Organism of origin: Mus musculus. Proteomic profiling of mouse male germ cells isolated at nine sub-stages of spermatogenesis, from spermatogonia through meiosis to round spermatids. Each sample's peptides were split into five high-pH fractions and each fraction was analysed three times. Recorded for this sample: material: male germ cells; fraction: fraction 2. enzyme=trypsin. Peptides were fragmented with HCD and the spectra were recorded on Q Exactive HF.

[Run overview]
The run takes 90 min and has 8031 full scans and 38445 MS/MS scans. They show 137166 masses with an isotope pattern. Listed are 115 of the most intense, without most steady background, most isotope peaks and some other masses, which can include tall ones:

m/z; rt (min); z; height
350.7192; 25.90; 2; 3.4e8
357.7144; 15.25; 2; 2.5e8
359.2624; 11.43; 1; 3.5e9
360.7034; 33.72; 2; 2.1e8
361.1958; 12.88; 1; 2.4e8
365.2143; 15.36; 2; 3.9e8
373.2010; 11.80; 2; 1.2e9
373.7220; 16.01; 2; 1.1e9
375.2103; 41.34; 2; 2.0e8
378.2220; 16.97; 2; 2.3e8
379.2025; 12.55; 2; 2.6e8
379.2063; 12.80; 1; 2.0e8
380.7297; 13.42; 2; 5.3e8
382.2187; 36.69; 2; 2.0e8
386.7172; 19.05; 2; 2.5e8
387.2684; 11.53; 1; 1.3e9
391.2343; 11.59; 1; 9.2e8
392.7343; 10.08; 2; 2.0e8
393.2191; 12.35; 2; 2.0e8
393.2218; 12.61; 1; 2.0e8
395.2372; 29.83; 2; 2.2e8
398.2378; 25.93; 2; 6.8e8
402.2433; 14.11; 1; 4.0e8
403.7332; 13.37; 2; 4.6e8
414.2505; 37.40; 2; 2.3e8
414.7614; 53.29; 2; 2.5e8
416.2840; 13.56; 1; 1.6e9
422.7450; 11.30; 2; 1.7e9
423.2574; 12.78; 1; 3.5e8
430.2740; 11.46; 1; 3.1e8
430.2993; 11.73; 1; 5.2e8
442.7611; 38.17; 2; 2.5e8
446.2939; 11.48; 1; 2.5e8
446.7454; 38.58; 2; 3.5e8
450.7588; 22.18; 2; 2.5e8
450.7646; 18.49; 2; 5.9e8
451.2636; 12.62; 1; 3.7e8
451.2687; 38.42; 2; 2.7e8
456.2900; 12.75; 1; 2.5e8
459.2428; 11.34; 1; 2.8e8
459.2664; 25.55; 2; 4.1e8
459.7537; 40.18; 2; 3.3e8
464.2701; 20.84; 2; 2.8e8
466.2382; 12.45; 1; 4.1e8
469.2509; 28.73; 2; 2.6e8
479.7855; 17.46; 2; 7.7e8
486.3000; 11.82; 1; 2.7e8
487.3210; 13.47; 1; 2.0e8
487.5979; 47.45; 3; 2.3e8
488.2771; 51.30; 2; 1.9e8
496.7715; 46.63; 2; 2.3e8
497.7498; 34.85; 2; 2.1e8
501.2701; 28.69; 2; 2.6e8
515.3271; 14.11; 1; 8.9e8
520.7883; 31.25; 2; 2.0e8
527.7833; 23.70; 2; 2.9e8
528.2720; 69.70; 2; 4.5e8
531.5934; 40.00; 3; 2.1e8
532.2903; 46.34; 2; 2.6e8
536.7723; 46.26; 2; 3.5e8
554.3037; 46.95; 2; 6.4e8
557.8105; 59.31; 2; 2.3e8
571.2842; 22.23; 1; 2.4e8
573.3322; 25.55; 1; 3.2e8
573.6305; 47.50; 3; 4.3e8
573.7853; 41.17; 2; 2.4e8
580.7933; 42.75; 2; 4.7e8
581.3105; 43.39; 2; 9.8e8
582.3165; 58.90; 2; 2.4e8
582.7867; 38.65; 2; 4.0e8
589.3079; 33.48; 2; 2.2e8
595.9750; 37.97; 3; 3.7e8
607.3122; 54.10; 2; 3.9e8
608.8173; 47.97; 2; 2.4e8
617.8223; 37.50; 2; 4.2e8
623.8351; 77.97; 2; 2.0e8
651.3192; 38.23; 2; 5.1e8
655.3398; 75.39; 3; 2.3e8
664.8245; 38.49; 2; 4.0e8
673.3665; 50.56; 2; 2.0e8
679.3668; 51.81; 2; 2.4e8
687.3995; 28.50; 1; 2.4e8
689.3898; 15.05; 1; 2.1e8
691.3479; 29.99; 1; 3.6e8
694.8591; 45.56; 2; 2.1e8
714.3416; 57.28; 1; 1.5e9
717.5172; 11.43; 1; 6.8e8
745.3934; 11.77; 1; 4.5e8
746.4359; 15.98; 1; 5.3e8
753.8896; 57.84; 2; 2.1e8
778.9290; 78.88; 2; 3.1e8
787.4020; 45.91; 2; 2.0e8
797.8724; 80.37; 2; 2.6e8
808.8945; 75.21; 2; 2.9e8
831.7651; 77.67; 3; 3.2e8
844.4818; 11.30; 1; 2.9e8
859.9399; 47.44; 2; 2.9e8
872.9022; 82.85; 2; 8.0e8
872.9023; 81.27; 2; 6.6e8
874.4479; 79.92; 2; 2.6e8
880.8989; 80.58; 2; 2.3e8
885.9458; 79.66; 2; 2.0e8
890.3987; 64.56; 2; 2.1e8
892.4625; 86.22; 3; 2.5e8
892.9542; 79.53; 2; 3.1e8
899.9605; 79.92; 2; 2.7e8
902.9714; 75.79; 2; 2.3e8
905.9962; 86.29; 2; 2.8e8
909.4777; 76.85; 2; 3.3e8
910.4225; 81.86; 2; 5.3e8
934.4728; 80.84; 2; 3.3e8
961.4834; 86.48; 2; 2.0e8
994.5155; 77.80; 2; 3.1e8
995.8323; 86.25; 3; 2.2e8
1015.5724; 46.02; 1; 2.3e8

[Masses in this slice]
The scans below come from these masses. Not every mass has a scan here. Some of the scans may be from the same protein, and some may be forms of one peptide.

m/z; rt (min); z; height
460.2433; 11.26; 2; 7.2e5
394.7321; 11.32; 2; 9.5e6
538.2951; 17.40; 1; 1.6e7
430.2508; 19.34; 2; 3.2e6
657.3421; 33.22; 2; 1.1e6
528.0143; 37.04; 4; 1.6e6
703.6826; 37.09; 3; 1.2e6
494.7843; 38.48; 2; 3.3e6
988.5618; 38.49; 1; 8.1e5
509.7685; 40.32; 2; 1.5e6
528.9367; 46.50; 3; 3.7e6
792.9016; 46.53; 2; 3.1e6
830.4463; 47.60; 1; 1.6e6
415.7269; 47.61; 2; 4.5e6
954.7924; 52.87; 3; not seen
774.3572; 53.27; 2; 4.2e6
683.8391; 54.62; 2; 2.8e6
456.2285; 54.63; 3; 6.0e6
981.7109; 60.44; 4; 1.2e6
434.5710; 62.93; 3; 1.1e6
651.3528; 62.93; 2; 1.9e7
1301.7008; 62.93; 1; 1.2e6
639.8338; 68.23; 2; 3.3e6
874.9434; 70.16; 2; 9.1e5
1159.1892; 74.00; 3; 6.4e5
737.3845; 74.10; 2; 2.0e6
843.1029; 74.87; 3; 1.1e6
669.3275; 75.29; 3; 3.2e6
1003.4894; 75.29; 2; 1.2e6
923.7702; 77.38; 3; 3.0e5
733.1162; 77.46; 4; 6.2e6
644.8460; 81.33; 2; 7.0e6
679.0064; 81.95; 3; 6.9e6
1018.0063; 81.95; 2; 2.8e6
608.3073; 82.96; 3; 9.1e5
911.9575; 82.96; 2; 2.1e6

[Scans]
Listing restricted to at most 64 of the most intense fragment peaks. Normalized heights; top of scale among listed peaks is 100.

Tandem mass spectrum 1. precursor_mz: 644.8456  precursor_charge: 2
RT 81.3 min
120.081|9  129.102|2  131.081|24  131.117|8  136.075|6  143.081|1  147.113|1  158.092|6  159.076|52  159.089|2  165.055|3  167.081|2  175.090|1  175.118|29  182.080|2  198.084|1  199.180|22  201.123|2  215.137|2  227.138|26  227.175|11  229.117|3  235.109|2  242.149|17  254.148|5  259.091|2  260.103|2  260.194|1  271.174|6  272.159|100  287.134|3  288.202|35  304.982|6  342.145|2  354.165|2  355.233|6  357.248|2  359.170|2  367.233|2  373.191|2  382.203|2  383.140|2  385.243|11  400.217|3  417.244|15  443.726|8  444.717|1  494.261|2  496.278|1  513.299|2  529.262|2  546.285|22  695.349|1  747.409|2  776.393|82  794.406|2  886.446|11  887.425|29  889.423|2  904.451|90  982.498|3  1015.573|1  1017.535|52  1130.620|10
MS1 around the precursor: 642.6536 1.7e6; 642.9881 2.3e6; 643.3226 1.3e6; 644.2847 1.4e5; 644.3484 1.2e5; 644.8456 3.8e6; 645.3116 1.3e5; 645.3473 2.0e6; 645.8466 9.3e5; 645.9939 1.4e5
Peptide call: SALLQMVEELR [high, 99%]
Protein: TBC1 domain family member 1 (Tbc1d1, Q60949)
What each peak is:
* 131.081 = a2
* 158.092 = y1-17
* 159.076 = b2
* 175.118 = y1
* 199.180 = internal LL-28
* 201.123 = internal VE-28
* 227.175 = internal LL
* 229.117 = internal VE
* 242.149 = internal LQ
* 254.148 = b3-18
* 259.091 = internal EE
* 260.103 = internal QM
* 271.174 = y2-17
* 272.159 = b3
* 288.202 = y2
* 355.233 = internal LLQ
* 357.248 = a4
* 359.170 = internal QMV
* 367.233 = b4-18
* 373.191 = internal LQM
* 385.243 = b4
* 400.217 = y3-17
* 417.244 = y3
* 443.726 = y7-18(2+)
* 496.278 = b5-17
* 513.299 = b5
* 529.262 = y4-17
* 546.285 = y4
* 776.393 = y6
* 886.446 = y7-18
* 887.425 = y7-17
* 904.451 = y7
* 1017.535 = y8
* 1130.620 = y9

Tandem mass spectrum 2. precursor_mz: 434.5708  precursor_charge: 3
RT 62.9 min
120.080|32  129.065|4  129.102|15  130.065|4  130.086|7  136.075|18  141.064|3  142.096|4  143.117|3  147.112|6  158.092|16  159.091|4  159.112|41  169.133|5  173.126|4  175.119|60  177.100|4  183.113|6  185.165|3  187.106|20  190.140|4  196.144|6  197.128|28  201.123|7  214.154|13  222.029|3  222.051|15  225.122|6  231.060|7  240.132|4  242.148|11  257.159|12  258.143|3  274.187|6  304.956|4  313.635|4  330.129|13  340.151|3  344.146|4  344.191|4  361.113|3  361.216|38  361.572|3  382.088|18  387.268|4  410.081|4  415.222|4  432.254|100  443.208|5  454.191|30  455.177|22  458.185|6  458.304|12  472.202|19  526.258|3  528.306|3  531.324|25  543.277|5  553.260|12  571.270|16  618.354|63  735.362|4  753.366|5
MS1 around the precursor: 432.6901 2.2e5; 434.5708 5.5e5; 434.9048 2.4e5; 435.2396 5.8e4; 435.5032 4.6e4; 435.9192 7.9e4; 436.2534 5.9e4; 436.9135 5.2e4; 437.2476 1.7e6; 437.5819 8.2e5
Peptide call: QIDDVLSVASVR [high, 99%]
Protein: Aldo-keto reductase family 1 member A1 (Akr1a1, Q9JII6)
What each peak is:
* 158.092 = y1-17
* 159.112 = internal SV-28
* 173.126 = internal LS-28
* 175.119 = y1
* 183.113 = internal LS-18
* 187.106 = internal SV
* 201.123 = internal LS
* 214.154 = a2
* 225.122 = b2-17
* 231.060 = internal DD
* 240.132 = internal SVA-18
* 242.148 = b2
* 257.159 = y2-17
* 258.143 = internal SVA
* 274.187 = y2
* 330.129 = internal DDV
* 340.151 = b3-17
* 344.146 = internal IDD
* 344.191 = y3-17
* 361.216 = y3
* 432.254 = y4
* 454.191 = b4-18
* 455.177 = b4-17
* 472.202 = b4
* 531.324 = y5
* 543.277 = a5
* 553.260 = b5-18
* 571.270 = b5
* 618.354 = y6

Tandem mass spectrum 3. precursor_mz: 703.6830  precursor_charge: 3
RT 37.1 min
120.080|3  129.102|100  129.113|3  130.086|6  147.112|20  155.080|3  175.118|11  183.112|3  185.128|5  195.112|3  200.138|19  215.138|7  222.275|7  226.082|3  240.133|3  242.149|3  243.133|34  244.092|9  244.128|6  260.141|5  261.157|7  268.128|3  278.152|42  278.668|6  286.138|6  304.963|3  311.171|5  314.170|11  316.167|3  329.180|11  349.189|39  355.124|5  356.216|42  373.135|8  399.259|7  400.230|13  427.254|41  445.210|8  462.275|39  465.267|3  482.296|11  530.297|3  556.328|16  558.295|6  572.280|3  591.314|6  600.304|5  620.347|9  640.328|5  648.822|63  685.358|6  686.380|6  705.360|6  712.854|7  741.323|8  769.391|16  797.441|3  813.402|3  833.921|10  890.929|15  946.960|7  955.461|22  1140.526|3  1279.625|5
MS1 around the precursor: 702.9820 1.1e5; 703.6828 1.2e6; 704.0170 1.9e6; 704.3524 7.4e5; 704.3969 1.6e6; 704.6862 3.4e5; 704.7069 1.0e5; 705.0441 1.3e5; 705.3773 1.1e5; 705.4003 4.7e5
Peptide call: AKENELQPGPWSTDRPAGR [high, 99%]
Protein: Mitotic checkpoint serine/threonine-protein kinase BUB1 beta (Bub1b, Q9Z1S0)
What each peak is:
* 129.113 = imm(R)
* 175.118 = y1
* 183.112 = b2-17
* 200.138 = b2
* 278.668 = y5(2+)
* 311.171 = b3-18
* 329.180 = b3
* 355.124 = internal ENE-18
* 373.135 = internal ENE
* 400.230 = y4
* 556.328 = y5
* 600.304 = y11(2+)
* 648.822 = y12(2+)
* 685.358 = b6
* 712.854 = y13(2+)
* 769.391 = y14(2+)
* 813.402 = b7
* 833.921 = y15(2+)
* 890.929 = y16(2+)
* 946.960 = y17-17(2+)
* 955.461 = y17(2+)
* 1279.625 = y12-17

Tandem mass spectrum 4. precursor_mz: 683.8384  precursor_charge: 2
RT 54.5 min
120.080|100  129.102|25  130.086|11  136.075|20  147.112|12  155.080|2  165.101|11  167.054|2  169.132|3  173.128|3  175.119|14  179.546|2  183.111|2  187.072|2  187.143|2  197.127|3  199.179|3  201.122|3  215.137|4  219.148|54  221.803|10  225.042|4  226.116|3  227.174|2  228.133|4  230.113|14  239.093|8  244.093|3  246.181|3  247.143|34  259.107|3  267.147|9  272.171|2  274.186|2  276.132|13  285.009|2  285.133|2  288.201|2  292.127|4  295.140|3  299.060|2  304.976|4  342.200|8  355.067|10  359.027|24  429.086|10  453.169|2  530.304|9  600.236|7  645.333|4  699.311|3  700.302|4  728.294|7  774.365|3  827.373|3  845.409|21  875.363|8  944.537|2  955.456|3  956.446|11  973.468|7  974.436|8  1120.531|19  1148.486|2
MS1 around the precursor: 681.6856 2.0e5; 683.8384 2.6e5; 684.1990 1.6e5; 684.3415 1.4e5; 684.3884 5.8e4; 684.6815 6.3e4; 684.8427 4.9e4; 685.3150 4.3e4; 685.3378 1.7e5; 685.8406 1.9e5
Peptide call: VFFQAEDHFVK [high, 99%]
Protein: Activator of basal transcription 1 (Abt1, Q9QYL7)
What each peak is:
* 120.080 = imm(F)
* 129.102 = y1-18
* 130.086 = y1-17
* 147.112 = y1
* 219.148 = a2
* 246.181 = y2
* 247.143 = b2
* 267.147 = internal FF-28
* 276.132 = internal FQ
* 285.133 = internal HF
* 295.140 = internal FF
* 453.169 = internal AEDH
* 530.304 = y4
* 645.333 = y5
* 774.365 = y6
* 845.409 = y7
* 955.456 = y8-18
* 956.446 = y8-17
* 973.468 = y8
* 974.436 = b8
* 1120.531 = y9

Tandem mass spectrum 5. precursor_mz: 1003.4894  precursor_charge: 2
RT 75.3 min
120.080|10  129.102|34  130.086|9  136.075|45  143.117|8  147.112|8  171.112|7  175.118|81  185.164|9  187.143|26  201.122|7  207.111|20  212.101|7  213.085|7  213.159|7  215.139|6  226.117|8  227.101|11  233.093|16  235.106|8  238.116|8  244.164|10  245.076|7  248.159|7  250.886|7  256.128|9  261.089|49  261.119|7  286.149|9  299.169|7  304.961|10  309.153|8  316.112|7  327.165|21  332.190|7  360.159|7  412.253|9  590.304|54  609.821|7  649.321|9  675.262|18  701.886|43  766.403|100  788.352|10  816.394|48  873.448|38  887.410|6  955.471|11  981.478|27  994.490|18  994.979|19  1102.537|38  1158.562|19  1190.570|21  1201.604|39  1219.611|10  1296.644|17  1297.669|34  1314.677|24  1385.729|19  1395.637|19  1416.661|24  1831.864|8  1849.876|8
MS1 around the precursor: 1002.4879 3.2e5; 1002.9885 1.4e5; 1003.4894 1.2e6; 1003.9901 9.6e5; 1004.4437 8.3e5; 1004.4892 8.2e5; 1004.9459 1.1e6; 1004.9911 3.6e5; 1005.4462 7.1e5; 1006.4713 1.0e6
Peptide call: MEVDEALVFRPEWTQR [high, 99%]
Protein: EPM2A-interacting protein 1 (Epm2aip1, Q8VEH5)
What each peak is:
* 120.080 = imm(F)
* 175.118 = y1
* 185.164 = internal LV-28
* 213.159 = internal LV
* 227.101 = internal PE
* 233.093 = a2
* 245.076 = internal DE
* 261.089 = b2
* 286.149 = y2-17
* 316.112 = internal DEA
* 360.159 = b3
* 590.304 = y4
* 609.821 = y9(2+)
* 675.262 = b6
* 701.886 = y11(2+)
* 766.403 = y12(2+)
* 788.352 = b7
* 816.394 = y6
* 873.448 = y14(2+)
* 887.410 = b8
* 955.471 = y7-17
* 994.490 = prec-18(2+)
* 994.979 = prec-17(2+)
* 1102.537 = y8-17
* 1190.570 = b10
* 1201.604 = y9-17
* 1314.677 = y10-17
* 1385.729 = y11-17
* 1416.661 = b12
* 1831.864 = b15

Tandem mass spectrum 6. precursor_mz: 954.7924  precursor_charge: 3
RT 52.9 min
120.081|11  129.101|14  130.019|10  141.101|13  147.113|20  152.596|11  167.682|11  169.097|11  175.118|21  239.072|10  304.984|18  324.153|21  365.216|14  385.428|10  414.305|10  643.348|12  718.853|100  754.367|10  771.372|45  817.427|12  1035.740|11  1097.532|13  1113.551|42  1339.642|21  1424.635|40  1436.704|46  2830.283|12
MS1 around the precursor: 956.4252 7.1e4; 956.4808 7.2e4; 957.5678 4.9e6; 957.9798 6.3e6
Peptide call: ANTLSHFPVEC(+57.02)PAPPEPAQSSPGVSQR via the M+2 peak [fairly high, 90%]
Protein: TBC1 domain family member 1 (Tbc1d1, Q60949)
What each peak is:
* 120.081 = imm(F)
* 141.101 = internal PA-28
* 169.097 = internal PA
* 175.118 = y1
* 324.153 = internal PPE
* 643.348 = y6
* 718.853 = y14(2+)
* 754.367 = y15(2+)
* 771.372 = b7
* 817.427 = y8
* 1113.551 = y11
* 1339.642 = y13
* 1424.635 = b13
* 1436.704 = y14

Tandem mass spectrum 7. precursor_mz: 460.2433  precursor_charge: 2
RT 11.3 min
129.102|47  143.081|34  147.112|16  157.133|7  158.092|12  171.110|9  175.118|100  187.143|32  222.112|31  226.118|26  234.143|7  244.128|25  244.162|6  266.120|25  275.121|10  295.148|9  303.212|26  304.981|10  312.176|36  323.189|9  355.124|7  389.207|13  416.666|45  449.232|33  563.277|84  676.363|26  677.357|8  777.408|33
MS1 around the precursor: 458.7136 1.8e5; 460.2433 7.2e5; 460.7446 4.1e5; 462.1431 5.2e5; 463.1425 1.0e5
Peptide call: AATINHHR [high, 99%]
Protein: Long-chain fatty acid transport protein 2 (Slc27a2, O35488)
What each peak is:
* 143.081 = b2
* 158.092 = y1-17
* 175.118 = y1
* 226.118 = b3-18
* 244.128 = b3
* 275.121 = internal HH
* 295.148 = y2-17
* 312.176 = y2
* 389.207 = y6(2+)
* 449.232 = y3
* 563.277 = y4
* 676.363 = y5
* 777.408 = y6

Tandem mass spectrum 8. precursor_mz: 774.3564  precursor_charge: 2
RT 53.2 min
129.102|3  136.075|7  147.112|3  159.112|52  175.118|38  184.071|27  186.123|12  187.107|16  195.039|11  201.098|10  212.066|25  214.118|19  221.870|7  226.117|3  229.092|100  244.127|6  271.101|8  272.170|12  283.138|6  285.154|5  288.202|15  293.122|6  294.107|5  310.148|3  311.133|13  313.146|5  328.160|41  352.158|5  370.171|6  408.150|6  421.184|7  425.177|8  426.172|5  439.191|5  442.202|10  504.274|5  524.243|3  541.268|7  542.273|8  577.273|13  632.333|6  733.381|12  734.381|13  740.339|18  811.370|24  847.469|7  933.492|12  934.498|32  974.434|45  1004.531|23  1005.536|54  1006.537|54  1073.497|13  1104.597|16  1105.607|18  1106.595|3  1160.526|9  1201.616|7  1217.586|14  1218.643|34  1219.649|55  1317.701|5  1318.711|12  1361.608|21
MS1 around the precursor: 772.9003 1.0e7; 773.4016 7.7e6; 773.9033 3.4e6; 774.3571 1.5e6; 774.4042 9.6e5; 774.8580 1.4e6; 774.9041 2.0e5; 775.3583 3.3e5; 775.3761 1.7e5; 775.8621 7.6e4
Peptide call: SVGSGSVYAYGVMDR [high, 99%]
Protein: Proteasome subunit beta type-5 (Psmb5, O55234)
What each peak is:
* 136.075 = imm(Y)
* 159.112 = a2
* 175.118 = y1
* 187.107 = b2
* 226.117 = b3-18
* 244.127 = b3
* 313.146 = b4-18
* 370.171 = b5-18
* 421.184 = y3
* 577.273 = y5
* 740.339 = y6
* 811.370 = y7
* 974.434 = y8
* 1073.497 = y9
* 1160.526 = y10
* 1361.608 = y13

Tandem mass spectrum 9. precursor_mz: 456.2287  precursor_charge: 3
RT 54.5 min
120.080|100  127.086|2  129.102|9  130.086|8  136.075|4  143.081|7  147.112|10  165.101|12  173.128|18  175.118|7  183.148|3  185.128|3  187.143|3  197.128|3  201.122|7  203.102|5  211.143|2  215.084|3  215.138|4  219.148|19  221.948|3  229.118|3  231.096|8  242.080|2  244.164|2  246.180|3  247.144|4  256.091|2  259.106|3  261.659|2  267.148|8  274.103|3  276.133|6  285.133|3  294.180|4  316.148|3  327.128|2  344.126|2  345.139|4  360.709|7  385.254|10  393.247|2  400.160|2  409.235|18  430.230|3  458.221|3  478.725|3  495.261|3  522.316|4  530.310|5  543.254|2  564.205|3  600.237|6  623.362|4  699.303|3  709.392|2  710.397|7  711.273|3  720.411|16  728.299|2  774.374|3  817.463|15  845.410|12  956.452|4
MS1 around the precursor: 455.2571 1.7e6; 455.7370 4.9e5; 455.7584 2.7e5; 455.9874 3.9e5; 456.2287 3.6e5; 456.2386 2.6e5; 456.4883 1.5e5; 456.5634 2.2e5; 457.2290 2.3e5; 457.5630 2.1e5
Same neutral mass as scan 4, in a different charge state and at about the same time. Shared peaks include scan 4's b2, y1, y2, y4, y6 and y7.
Peptide call: VFFQAEDHFVK [high, 99%]
Protein: Activator of basal transcription 1 (Abt1, Q9QYL7)
What each peak is:
* 120.080 = imm(F)
* 129.102 = y1-18
* 130.086 = y1-17
* 147.112 = y1
* 197.128 = y3(2+)
* 219.148 = a2
* 246.180 = y2
* 247.144 = b2
* 393.247 = y3
* 400.160 = internal DHF
* 530.310 = y4
* 774.374 = y6
* 845.410 = y7

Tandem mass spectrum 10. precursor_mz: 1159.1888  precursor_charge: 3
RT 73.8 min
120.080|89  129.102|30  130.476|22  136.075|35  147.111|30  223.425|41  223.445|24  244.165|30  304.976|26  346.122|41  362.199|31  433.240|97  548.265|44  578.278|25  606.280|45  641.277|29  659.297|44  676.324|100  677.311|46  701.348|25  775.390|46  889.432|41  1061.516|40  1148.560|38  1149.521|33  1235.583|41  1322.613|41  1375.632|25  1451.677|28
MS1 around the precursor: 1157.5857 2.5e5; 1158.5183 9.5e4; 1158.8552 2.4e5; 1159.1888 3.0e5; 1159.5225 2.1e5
Peptide call: ITEDFIATYQANYGFSSDGASSSTANVQDANTK via the M+2 peak [fairly high, 90%]
Protein: 17S U2 SnRNP complex component HTATSF1 (Htatsf1, Q8BGC0)
What each peak is:
* 120.080 = imm(F)
* 129.102 = y1-18
* 136.075 = imm(Y)
* 147.111 = y1
* 346.122 = internal TED
* 362.199 = y3
* 433.240 = y4
* 548.265 = y5
* 578.278 = a5
* 606.280 = b5
* 659.297 = y6-17
* 676.324 = y6
* 701.348 = b6-18
* 775.390 = y7
* 889.432 = y8
* 1061.516 = y10
* 1148.560 = y11
* 1235.583 = y12
* 1322.613 = y13
* 1375.632 = y14-18

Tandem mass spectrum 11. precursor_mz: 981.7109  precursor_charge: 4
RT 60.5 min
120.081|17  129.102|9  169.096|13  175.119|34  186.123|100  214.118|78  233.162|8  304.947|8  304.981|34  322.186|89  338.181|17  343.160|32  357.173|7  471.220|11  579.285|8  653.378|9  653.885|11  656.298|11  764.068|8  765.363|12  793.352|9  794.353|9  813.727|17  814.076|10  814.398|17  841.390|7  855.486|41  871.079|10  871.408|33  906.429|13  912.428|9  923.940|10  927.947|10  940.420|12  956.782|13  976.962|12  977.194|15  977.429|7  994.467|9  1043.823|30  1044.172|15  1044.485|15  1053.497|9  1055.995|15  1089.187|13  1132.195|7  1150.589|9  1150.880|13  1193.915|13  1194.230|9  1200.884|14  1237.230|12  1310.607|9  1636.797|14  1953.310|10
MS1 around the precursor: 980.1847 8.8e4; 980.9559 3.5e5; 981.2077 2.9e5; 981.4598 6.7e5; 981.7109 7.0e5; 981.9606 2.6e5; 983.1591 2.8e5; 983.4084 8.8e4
Peptide call: NVEQGQHFLAADGDATRPNSSWTFTQRPTEQEFR via the M+3 peak [fairly high, 90%]
Protein: Activator of basal transcription 1 (Abt1, Q9QYL7)
What each peak is:
* 120.081 = imm(F)
* 175.119 = y1
* 186.123 = a2
* 214.118 = b2
* 322.186 = y2
* 343.160 = b3
* 357.173 = internal VEQ
* 471.220 = b4
* 579.285 = y4
* 656.298 = b6
* 765.363 = a7
* 793.352 = b7
* 794.353 = b7 M+1
* 813.727 = y20(3+)
* 871.079 = y22(3+)
* 871.408 = y22(3+) M+1
* 906.429 = y7
* 912.428 = a8
* 940.420 = b8
* 956.782 = y25(3+)
* 994.467 = y26(3+)
* 1053.497 = b9
* 1055.995 = y17(2+)
* 1089.187 = y28(3+)
* 1150.880 = y30(3+)
* 1310.607 = b12

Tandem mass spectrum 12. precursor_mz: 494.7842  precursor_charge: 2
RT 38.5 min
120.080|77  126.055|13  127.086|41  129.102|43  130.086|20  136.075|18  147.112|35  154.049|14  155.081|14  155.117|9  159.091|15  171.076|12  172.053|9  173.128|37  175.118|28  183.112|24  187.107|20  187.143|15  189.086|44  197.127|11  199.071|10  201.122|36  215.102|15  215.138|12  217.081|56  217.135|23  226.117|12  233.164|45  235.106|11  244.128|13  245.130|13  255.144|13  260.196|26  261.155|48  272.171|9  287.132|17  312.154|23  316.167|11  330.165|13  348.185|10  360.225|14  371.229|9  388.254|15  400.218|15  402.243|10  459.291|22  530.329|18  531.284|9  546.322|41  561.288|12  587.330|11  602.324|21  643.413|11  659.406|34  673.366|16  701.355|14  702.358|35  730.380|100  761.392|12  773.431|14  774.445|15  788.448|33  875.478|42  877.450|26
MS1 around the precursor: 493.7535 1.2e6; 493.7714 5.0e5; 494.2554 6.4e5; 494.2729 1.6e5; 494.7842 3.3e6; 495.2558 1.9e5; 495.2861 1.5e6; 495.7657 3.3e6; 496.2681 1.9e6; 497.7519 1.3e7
Peptide call: LSELSAQLK [high, 99%]
Protein: Golgin subfamily A member 4 (Golga4, Q91VW5)
What each peak is:
* 129.102 = y1-18
* 130.086 = y1-17
* 147.112 = y1
* 173.128 = a2
* 183.112 = b2-18
* 201.122 = b2
* 260.196 = y2
* 287.132 = internal SAQ
* 312.154 = b3-18
* 330.165 = b3
* 371.229 = y3-17
* 388.254 = y3
* 400.218 = internal LSAQ
* 459.291 = y4
* 546.322 = y5
* 659.406 = y6
* 788.448 = y7
* 875.478 = y8

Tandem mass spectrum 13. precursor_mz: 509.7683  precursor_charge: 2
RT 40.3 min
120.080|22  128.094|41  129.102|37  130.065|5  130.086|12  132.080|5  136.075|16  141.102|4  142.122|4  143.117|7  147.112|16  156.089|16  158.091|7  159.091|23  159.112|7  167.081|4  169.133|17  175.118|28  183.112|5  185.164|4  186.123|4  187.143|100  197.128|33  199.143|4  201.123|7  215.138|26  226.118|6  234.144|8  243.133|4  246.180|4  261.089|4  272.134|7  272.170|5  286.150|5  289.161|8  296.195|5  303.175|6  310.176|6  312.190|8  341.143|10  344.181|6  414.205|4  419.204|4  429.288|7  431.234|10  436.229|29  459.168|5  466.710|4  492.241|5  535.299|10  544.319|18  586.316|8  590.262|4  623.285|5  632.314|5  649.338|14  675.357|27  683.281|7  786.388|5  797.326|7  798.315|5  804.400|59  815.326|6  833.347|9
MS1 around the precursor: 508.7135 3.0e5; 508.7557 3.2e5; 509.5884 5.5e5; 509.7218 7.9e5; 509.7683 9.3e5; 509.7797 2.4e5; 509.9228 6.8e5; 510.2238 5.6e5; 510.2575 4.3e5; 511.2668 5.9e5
Peptide call: TLEMLQQR [high, 99%]
Protein: Golgin subfamily A member 4 (Golga4, Q91VW5)
What each peak is:
* 158.091 = y1-17
* 175.118 = y1
* 187.143 = a2
* 197.128 = b2-18
* 215.138 = b2
* 243.133 = internal LE
* 261.089 = internal EM
* 286.150 = y2-17
* 303.175 = y2
* 344.181 = b3
* 414.205 = y3-17
* 431.234 = y3
* 544.319 = y4
* 675.357 = y5
* 786.388 = y6-18
* 804.400 = y6

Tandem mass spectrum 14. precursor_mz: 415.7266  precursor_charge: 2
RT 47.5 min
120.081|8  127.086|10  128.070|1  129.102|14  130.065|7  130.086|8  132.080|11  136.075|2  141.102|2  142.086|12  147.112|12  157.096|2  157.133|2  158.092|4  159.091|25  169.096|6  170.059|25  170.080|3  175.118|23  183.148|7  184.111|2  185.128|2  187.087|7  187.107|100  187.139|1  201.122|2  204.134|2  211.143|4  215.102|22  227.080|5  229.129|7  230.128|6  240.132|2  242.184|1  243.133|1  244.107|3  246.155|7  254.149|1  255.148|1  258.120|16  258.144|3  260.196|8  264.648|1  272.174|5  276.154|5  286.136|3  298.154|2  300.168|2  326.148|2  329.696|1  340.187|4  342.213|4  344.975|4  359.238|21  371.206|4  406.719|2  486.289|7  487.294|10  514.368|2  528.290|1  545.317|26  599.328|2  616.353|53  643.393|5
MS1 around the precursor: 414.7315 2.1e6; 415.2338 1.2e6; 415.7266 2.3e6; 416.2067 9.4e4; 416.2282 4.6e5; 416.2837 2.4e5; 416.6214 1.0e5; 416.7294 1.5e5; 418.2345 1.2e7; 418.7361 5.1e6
Peptide call: DVAWIAR [high, 99%]
Protein: Tumor rejection antigen P815A (Trap1a, P19473)
What each peak is:
* 157.133 = internal IA-28
* 158.092 = y1-17
* 159.091 = imm(W)
* 175.118 = y1
* 185.128 = internal IA
* 187.107 = a2
* 215.102 = b2
* 229.129 = y2-17
* 230.128 = internal AW-28
* 246.155 = y2
* 258.120 = internal AW
* 258.144 = a3
* 264.648 = y4-17(2+)
* 286.136 = b3
* 300.168 = y5-17(2+)
* 342.213 = y3-17
* 359.238 = y3
* 371.206 = internal AWI
* 406.719 = prec-18(2+)
* 528.290 = y4-17
* 545.317 = y4
* 599.328 = y5-17
* 616.353 = y5

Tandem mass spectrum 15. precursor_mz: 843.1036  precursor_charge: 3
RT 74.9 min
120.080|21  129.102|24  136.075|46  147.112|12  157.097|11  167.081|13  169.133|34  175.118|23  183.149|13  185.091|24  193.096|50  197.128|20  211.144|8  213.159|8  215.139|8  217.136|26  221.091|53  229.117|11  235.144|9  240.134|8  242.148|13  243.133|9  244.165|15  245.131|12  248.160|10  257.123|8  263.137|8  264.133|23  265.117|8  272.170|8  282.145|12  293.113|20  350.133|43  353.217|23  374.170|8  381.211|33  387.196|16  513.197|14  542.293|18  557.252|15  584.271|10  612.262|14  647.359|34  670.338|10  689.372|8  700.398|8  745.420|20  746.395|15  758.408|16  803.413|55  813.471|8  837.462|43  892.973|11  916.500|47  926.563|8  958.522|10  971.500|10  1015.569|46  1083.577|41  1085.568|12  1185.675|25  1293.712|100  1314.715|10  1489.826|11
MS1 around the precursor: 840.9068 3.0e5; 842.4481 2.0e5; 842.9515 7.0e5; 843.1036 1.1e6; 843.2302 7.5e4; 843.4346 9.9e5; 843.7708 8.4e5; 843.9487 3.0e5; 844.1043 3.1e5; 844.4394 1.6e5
Peptide call: GYEYVLEPSPVPLPLDRPQETK [high, 99%]
Protein: RCC1-like G exchanging factor-like protein (Rcc1l, Q9CYF5)
What each peak is:
* 129.102 = y1-18
* 136.075 = imm(Y)
* 147.112 = y1
* 157.097 = internal PS-28
* 167.081 = internal PS-18
* 169.133 = internal PV-28
* 183.149 = internal PL-28
* 185.091 = internal PS
* 193.096 = a2
* 197.128 = internal PV
* 211.144 = internal PL
* 213.159 = internal VL
* 215.139 = internal LE-28
* 221.091 = b2
* 229.117 = internal LD
* 235.144 = internal YV-28
* 243.133 = internal LE
* 248.160 = y2
* 263.137 = internal YV
* 264.133 = internal PSP-18
* 265.117 = internal YE-28
* 282.145 = internal PSP
* 293.113 = internal YE
* 350.133 = b3
* 381.211 = internal PSPV
* 513.197 = b4
* 542.293 = y9(2+)
* 584.271 = a5
* 612.262 = b5
* 647.359 = y11(2+)
* 745.420 = y13(2+)
* 758.408 = y6
* 837.462 = y15(2+)
* 892.973 = y16-18(2+)
* 958.522 = y17(2+)
* 1083.577 = y9
* 1293.712 = y11
* 1489.826 = y13

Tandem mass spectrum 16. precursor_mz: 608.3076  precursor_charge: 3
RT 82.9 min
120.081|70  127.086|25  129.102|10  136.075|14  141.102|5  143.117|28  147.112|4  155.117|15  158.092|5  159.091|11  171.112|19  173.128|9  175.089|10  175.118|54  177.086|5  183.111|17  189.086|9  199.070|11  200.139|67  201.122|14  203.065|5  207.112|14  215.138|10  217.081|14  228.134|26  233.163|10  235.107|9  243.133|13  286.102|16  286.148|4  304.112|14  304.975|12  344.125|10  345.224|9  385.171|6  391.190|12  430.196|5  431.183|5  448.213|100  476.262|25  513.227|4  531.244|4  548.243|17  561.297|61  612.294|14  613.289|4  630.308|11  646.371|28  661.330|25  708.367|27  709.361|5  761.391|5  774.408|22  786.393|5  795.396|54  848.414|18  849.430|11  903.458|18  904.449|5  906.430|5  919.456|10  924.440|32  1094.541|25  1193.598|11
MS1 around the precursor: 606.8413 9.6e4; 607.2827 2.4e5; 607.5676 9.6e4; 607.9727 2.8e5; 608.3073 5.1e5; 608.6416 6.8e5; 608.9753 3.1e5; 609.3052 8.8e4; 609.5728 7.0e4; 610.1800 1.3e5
Peptide call: NLSDTVVGLESFIGSER [high, 99%]
Protein: Elongator complex protein 4 (Elp4, Q9ER73)
What each peak is:
* 120.081 = imm(F)
* 143.117 = internal GL-28
* 158.092 = y1-17
* 171.112 = internal GL
* 173.128 = internal LS-28
* 175.118 = y1
* 183.111 = internal LS-18
* 189.086 = internal DT-28
* 199.070 = internal DT-18
* 200.139 = a2
* 201.122 = internal LS
* 203.065 = internal SD
* 207.112 = internal SF-28
* 215.138 = internal LE-28
* 217.081 = internal DT
* 228.134 = b2
* 235.107 = internal SF
* 243.133 = internal LE
* 286.102 = internal SDT-18
* 286.148 = y2-18
* 304.112 = internal SDT
* 391.190 = y3
* 430.196 = b4
* 431.183 = y4-17
* 448.213 = y4
* 513.227 = b5-18
* 531.244 = b5
* 561.297 = y5
* 612.294 = b6-18
* 613.289 = b6-17
* 630.308 = b6
* 708.367 = y6
* 786.393 = b8
* 795.396 = y7
* 906.430 = y8-18
* 924.440 = y8
* 1094.541 = y10
* 1193.598 = y11

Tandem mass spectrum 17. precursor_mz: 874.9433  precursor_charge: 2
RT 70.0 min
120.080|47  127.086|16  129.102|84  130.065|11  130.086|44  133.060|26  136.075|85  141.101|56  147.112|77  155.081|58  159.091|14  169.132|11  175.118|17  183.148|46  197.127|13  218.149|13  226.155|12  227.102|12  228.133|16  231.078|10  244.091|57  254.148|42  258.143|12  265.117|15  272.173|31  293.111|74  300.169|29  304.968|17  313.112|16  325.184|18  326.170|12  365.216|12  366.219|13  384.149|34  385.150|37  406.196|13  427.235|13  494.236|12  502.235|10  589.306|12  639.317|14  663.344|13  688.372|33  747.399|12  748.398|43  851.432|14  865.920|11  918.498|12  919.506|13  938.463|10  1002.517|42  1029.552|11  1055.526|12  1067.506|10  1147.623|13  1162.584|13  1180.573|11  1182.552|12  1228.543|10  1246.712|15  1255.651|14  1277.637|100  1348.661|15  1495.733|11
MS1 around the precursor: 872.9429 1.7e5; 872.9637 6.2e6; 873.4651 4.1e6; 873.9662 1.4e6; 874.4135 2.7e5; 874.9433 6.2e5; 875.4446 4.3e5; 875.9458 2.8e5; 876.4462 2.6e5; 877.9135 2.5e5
Peptide call: GPVFAPPYEPLPESVK, carrying a sodium ion in place of a proton (+21.982 Da) at an undetermined site [low, 40%]
Protein: DNA topoisomerase 1 (Top1, Q04750), if the peptide is right
What each peak is:
* 120.080 = imm(F)
* 127.086 = a2
* 129.102 = y1-18
* 130.086 = y1-17
* 136.075 = imm(Y)
* 147.112 = y1
* 155.081 = b2
* 226.155 = a3
* 254.148 = b3
* 639.317 = y11(2+)
* 865.920 = prec-18(2+)
* 1055.526 = b10
* 1162.584 = y10-18
* 1180.573 = y10
* 1277.637 = y11
* 1348.661 = y12
* 1495.733 = y13

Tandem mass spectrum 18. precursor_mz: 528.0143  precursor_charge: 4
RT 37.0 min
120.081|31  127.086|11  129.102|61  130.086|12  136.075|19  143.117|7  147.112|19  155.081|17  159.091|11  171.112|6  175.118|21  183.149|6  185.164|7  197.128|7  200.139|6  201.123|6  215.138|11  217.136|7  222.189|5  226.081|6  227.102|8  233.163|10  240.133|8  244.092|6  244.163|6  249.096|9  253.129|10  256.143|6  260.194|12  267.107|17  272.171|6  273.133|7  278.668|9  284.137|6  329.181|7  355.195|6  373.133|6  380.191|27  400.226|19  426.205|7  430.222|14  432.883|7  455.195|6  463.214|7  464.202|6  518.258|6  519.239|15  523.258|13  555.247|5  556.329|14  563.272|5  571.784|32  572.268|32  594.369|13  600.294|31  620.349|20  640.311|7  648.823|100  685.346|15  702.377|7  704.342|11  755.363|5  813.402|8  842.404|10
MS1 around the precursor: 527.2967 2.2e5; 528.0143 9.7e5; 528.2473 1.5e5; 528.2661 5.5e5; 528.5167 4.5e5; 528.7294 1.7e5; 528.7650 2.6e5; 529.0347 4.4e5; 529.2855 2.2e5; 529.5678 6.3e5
The same neutral mass as scan 3, at another charge and at about the same time. The peaks in common include that scan's b6, b7, y1, y4, y5, y5(2+), y11(2+) and y12(2+).
Peptide call: AKENELQPGPWSTDRPAGR [high, 99%]
Protein: Mitotic checkpoint serine/threonine-protein kinase BUB1 beta (Bub1b, Q9Z1S0)
What each peak is:
* 127.086 = internal PG-28
* 155.081 = internal PG
* 159.091 = imm(W)
* 175.118 = y1
* 200.139 = b2
* 226.081 = internal EN-18
* 244.092 = internal EN
* 256.143 = internal PW-28
* 278.668 = y5(2+)
* 284.137 = internal PW
* 329.181 = b3
* 373.133 = internal ENE
* 380.191 = internal QPGP
* 400.226 = y4
* 430.222 = y8(2+)
* 432.883 = y12(3+)
* 523.258 = y9(2+)
* 555.247 = b5-17
* 556.329 = y5
* 563.272 = y10-17(2+)
* 571.784 = y10(2+)
* 572.268 = b5
* 600.294 = y11(2+)
* 640.311 = y12-17(2+)
* 648.823 = y12(2+)
* 685.346 = b6
* 704.342 = y13-17(2+)
* 755.363 = y7-17
* 813.402 = b7
* 842.404 = y8-17

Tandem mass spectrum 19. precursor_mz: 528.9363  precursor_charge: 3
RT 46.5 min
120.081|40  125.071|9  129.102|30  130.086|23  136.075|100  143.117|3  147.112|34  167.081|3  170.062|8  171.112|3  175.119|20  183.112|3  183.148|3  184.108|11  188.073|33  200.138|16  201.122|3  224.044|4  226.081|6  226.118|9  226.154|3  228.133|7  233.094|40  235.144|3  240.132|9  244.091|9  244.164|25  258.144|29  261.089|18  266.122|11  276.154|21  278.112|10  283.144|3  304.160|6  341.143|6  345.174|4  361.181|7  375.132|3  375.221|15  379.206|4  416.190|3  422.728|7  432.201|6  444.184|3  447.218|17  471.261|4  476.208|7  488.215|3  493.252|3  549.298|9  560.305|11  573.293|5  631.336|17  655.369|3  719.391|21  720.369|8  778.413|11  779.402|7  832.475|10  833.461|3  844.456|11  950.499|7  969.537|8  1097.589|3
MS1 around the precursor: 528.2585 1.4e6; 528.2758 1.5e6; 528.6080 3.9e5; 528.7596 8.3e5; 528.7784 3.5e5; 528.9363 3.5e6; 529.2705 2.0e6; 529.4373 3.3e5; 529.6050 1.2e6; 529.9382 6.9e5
Peptide call: MENIGAHLSSAVVEK [high, 99%]
Protein: Gene model 773, (NCBI) (Gm773, Q3TML4)
What each peak is:
* 129.102 = y1-18
* 130.086 = y1-17
* 147.112 = y1
* 233.094 = a2
* 258.144 = y2-18
* 261.089 = b2
* 266.122 = internal GAH
* 276.154 = y2
* 345.174 = internal SSAV
* 375.132 = b3
* 375.221 = y3
* 379.206 = internal IGAH
* 488.215 = b4
* 549.298 = y11(2+)
* 719.391 = y7
* 832.475 = y8
* 969.537 = y9
* 1097.589 = y11

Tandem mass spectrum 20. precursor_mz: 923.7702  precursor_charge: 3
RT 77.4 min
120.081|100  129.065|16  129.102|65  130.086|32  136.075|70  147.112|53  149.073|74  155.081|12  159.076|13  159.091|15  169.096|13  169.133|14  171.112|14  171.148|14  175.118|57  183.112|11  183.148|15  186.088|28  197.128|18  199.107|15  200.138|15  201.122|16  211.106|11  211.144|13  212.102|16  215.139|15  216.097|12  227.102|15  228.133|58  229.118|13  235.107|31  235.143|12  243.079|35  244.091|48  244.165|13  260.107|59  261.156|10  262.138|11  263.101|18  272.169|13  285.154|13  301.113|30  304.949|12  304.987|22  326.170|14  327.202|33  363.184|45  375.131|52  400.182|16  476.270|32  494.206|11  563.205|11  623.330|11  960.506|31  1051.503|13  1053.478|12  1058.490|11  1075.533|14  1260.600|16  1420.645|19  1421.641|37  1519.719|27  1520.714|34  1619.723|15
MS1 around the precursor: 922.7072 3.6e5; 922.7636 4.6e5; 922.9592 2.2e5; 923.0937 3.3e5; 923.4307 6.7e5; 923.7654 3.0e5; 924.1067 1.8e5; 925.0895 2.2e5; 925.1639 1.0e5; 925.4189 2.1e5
Peptide call: MQDFDGQVVQVVC(+57.02)GQDHSLFLTDK via the M+3 peak [fairly high, 90%]
Protein: RCC1-like G exchanging factor-like protein (Rcc1l, Q9CYF5)
What each peak is:
* 120.081 = imm(F)
* 129.102 = y1-18
* 130.086 = y1-17
* 147.112 = y1
* 243.079 = b2-17
* 260.107 = b2
* 262.138 = y2
* 285.154 = internal GQV
* 301.113 = internal DGQ
* 327.202 = internal QVV
* 363.184 = y3
* 375.131 = b3
* 400.182 = internal DGQV
* 476.270 = y4
* 623.330 = y5
* 960.506 = y8
* 1058.490 = y9-17
* 1075.533 = y9
* 1260.600 = y11
* 1420.645 = y12
* 1421.641 = y12 M+1
* 1519.719 = y13
* 1520.714 = y13 M+1

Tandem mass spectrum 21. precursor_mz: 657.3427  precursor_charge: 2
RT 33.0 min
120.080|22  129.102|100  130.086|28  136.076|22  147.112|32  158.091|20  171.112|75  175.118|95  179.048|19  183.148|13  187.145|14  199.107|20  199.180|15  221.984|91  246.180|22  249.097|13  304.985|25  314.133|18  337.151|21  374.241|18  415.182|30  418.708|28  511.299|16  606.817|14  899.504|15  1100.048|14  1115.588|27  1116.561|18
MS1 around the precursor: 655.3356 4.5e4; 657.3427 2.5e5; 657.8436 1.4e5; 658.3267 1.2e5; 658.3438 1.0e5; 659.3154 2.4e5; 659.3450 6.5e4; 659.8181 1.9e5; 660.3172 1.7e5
Peptide call: TPSEIQFHQVK [high, 99%]
Protein: Mitogen-activated protein kinase kinase kinase kinase 2 (Map4k2, Q61161)
What each peak is:
* 120.080 = imm(F)
* 129.102 = y1-18
* 130.086 = y1-17
* 147.112 = y1
* 171.112 = a2
* 199.107 = b2
* 246.180 = y2
* 314.133 = internal PSE
* 374.241 = y3
* 415.182 = b4
* 511.299 = y4
* 606.817 = y10(2+)
* 899.504 = y7
* 1115.588 = y9

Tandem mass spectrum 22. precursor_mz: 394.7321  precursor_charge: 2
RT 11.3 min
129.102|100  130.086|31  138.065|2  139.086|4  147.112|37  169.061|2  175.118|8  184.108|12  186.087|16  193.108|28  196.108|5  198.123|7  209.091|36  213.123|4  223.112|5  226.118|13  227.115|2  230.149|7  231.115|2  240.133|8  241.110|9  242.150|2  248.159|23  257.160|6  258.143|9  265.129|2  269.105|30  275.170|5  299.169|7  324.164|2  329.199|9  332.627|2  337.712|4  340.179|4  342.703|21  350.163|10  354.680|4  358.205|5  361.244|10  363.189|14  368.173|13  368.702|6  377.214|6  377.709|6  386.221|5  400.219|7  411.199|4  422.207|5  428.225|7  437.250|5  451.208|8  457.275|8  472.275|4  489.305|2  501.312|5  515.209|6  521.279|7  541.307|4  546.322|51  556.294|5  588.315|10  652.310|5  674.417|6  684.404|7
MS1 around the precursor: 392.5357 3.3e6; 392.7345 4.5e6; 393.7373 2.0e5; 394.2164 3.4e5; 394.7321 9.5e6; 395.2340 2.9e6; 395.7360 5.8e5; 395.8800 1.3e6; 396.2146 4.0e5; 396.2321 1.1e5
Peptide call: NKGQLTK [high, 99%]
Protein: Septin-7 (Septin7, O55131)
What each peak is:
* 129.102 = y1-18
* 130.086 = y1-17
* 147.112 = y1
* 226.118 = b2-17
* 230.149 = y2-18
* 248.159 = y2
* 299.169 = internal GQL
* 329.199 = y6-17(2+)
* 337.712 = y6(2+)
* 361.244 = y3
* 386.221 = prec-17(2+)
* 400.219 = internal GQLT
* 411.199 = b4-17
* 428.225 = b4
* 472.275 = y4-17
* 489.305 = y4
* 541.307 = b5
* 546.322 = y5
* 674.417 = y6

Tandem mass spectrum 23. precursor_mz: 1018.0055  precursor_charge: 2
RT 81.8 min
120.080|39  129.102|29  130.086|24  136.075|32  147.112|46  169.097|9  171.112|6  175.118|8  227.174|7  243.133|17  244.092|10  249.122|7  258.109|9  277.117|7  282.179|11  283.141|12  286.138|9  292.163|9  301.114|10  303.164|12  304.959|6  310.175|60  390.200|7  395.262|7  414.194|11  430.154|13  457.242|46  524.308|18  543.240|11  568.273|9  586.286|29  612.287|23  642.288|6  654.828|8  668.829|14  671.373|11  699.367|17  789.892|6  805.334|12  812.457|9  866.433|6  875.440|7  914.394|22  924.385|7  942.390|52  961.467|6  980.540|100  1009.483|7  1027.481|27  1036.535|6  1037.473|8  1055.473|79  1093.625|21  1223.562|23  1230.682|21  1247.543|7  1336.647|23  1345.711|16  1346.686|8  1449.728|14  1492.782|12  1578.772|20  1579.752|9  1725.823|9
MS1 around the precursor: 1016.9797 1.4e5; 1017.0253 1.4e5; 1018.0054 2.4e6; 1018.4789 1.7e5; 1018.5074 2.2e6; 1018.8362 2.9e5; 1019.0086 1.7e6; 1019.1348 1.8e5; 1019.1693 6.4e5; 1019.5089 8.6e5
Peptide call: IGDQEFDHLPALLEFYK [high, 99%]
Protein: Crk-like protein (Crkl, P47941)
What each peak is:
* 120.080 = imm(F)
* 129.102 = y1-18
* 130.086 = y1-17
* 136.075 = imm(Y)
* 147.112 = y1
* 169.097 = internal PA
* 171.112 = b2
* 227.174 = internal LL
* 243.133 = internal LE
* 244.092 = internal DQ
* 249.122 = internal EF-28
* 258.109 = internal QE
* 277.117 = internal EF
* 282.179 = internal LPA
* 286.138 = b3
* 292.163 = y2-18
* 301.114 = internal GDQ
* 310.175 = y2
* 390.200 = internal LEF
* 395.262 = internal LPAL
* 414.194 = b4
* 430.154 = internal GDQE
* 457.242 = y3
* 524.308 = internal PALLE
* 543.240 = b5
* 568.273 = y4-18
* 586.286 = y4
* 612.287 = b11(2+)
* 668.829 = b12(2+)
* 671.373 = internal PALLEF
* 699.367 = y5
* 789.892 = b14(2+)
* 805.334 = b7
* 812.457 = y6
* 866.433 = y14-18(2+)
* 875.440 = y14(2+)
* 914.394 = a8
* 924.385 = b8-18
* 942.390 = b8
* 961.467 = y16(2+)
* 980.540 = y8
* 1027.481 = a9
* 1037.473 = b9-18
* 1055.473 = b9
* 1093.625 = y9
* 1223.562 = b11
* 1230.682 = y10
* 1336.647 = b12
* 1345.711 = y11
* 1449.728 = b13
* 1492.782 = y12
* 1578.772 = b14

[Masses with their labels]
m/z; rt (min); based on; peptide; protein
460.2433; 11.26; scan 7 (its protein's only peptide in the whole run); AATINHHR; Slc27a2 (rests on one peptide)
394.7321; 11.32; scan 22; NKGQLTK; Septin7
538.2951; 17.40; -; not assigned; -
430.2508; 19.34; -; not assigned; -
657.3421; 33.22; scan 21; TPSEIQFHQVK; Map4k2
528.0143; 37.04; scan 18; AKENELQPGPWSTDRPAGR; Bub1b
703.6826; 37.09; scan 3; AKENELQPGPWSTDRPAGR; Bub1b
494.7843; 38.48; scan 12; LSELSAQLK; Golga4
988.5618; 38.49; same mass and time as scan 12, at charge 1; LSELSAQLK; Golga4
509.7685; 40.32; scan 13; TLEMLQQR; Golga4
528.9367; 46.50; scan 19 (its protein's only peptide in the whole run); MENIGAHLSSAVVEK; Gm773 (rests on one peptide)
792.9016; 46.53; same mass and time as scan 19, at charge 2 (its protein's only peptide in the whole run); MENIGAHLSSAVVEK; Gm773 (rests on one peptide)
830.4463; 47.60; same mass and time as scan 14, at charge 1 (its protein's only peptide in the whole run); DVAWIAR; Trap1a (rests on one peptide)
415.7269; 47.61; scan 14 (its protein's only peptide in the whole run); DVAWIAR; Trap1a (rests on one peptide)
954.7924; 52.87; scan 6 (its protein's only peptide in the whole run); ANTLSHFPVEC(+57.02)PAPPEPAQSSPGVSQR via the M+2 peak; Tbc1d1 (rests on one peptide)
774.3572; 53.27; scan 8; SVGSGSVYAYGVMDR; Psmb5
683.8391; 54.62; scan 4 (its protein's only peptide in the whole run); VFFQAEDHFVK; Abt1 (rests on one peptide)
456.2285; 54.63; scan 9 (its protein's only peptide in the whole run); VFFQAEDHFVK; Abt1 (rests on one peptide)
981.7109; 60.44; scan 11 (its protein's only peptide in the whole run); NVEQGQHFLAADGDATRPNSSWTFTQRPTEQEFR via the M+3 peak; Abt1 (rests on one peptide)
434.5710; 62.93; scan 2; QIDDVLSVASVR; Akr1a1
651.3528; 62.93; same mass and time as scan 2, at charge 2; QIDDVLSVASVR; Akr1a1
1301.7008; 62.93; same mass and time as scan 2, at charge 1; QIDDVLSVASVR; Akr1a1
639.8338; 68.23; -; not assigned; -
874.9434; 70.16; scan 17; GPVFAPPYEPLPESVK, carrying a sodium ion in place of a proton (+21.982 Da) at an undetermined site (only a guess); Top1, if the peptide is right
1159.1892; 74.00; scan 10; ITEDFIATYQANYGFSSDGASSSTANVQDANTK via the M+2 peak; Htatsf1
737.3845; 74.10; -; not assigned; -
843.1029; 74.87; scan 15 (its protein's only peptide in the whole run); GYEYVLEPSPVPLPLDRPQETK; Rcc1l (rests on one peptide)
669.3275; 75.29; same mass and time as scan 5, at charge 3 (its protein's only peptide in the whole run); MEVDEALVFRPEWTQR; Epm2aip1 (rests on one peptide)
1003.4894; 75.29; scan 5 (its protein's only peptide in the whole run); MEVDEALVFRPEWTQR; Epm2aip1 (rests on one peptide)
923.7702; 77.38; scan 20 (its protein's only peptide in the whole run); MQDFDGQVVQVVC(+57.02)GQDHSLFLTDK via the M+3 peak; Rcc1l (rests on one peptide)
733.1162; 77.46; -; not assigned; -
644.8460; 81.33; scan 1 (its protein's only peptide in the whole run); SALLQMVEELR; Tbc1d1 (rests on one peptide)
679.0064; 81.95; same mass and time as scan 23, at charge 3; IGDQEFDHLPALLEFYK; Crkl
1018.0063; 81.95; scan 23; IGDQEFDHLPALLEFYK; Crkl
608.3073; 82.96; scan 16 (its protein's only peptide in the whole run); NLSDTVVGLESFIGSER; Elp4 (rests on one peptide)
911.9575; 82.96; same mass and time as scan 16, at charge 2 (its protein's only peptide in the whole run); NLSDTVVGLESFIGSER; Elp4 (rests on one peptide)

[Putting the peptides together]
- Scans 1 and 6: 2 peptides of TBC1 domain family member 1 (Tbc1d1, Q60949). These scans cover residues 588-614 and 1224-1234 of its 1255 residues.
- Scans 4, 9 and 11: 2 peptides of Activator of basal transcription 1 (Abt1, Q9QYL7). These scans cover residues 77-87 and 191-224 of its 269 residues.
- Scans 12 and 13: 2 peptides of Golgin subfamily A member 4 (Golga4, Q91VW5). These scans cover residues 300-307 and 1688-1696 of its 2238 residues.
- Scans 15 and 20: 2 peptides of RCC1-like G exchanging factor-like protein (Rcc1l, Q9CYF5). These scans cover residues 151-172 and 222-245 of its 461 residues.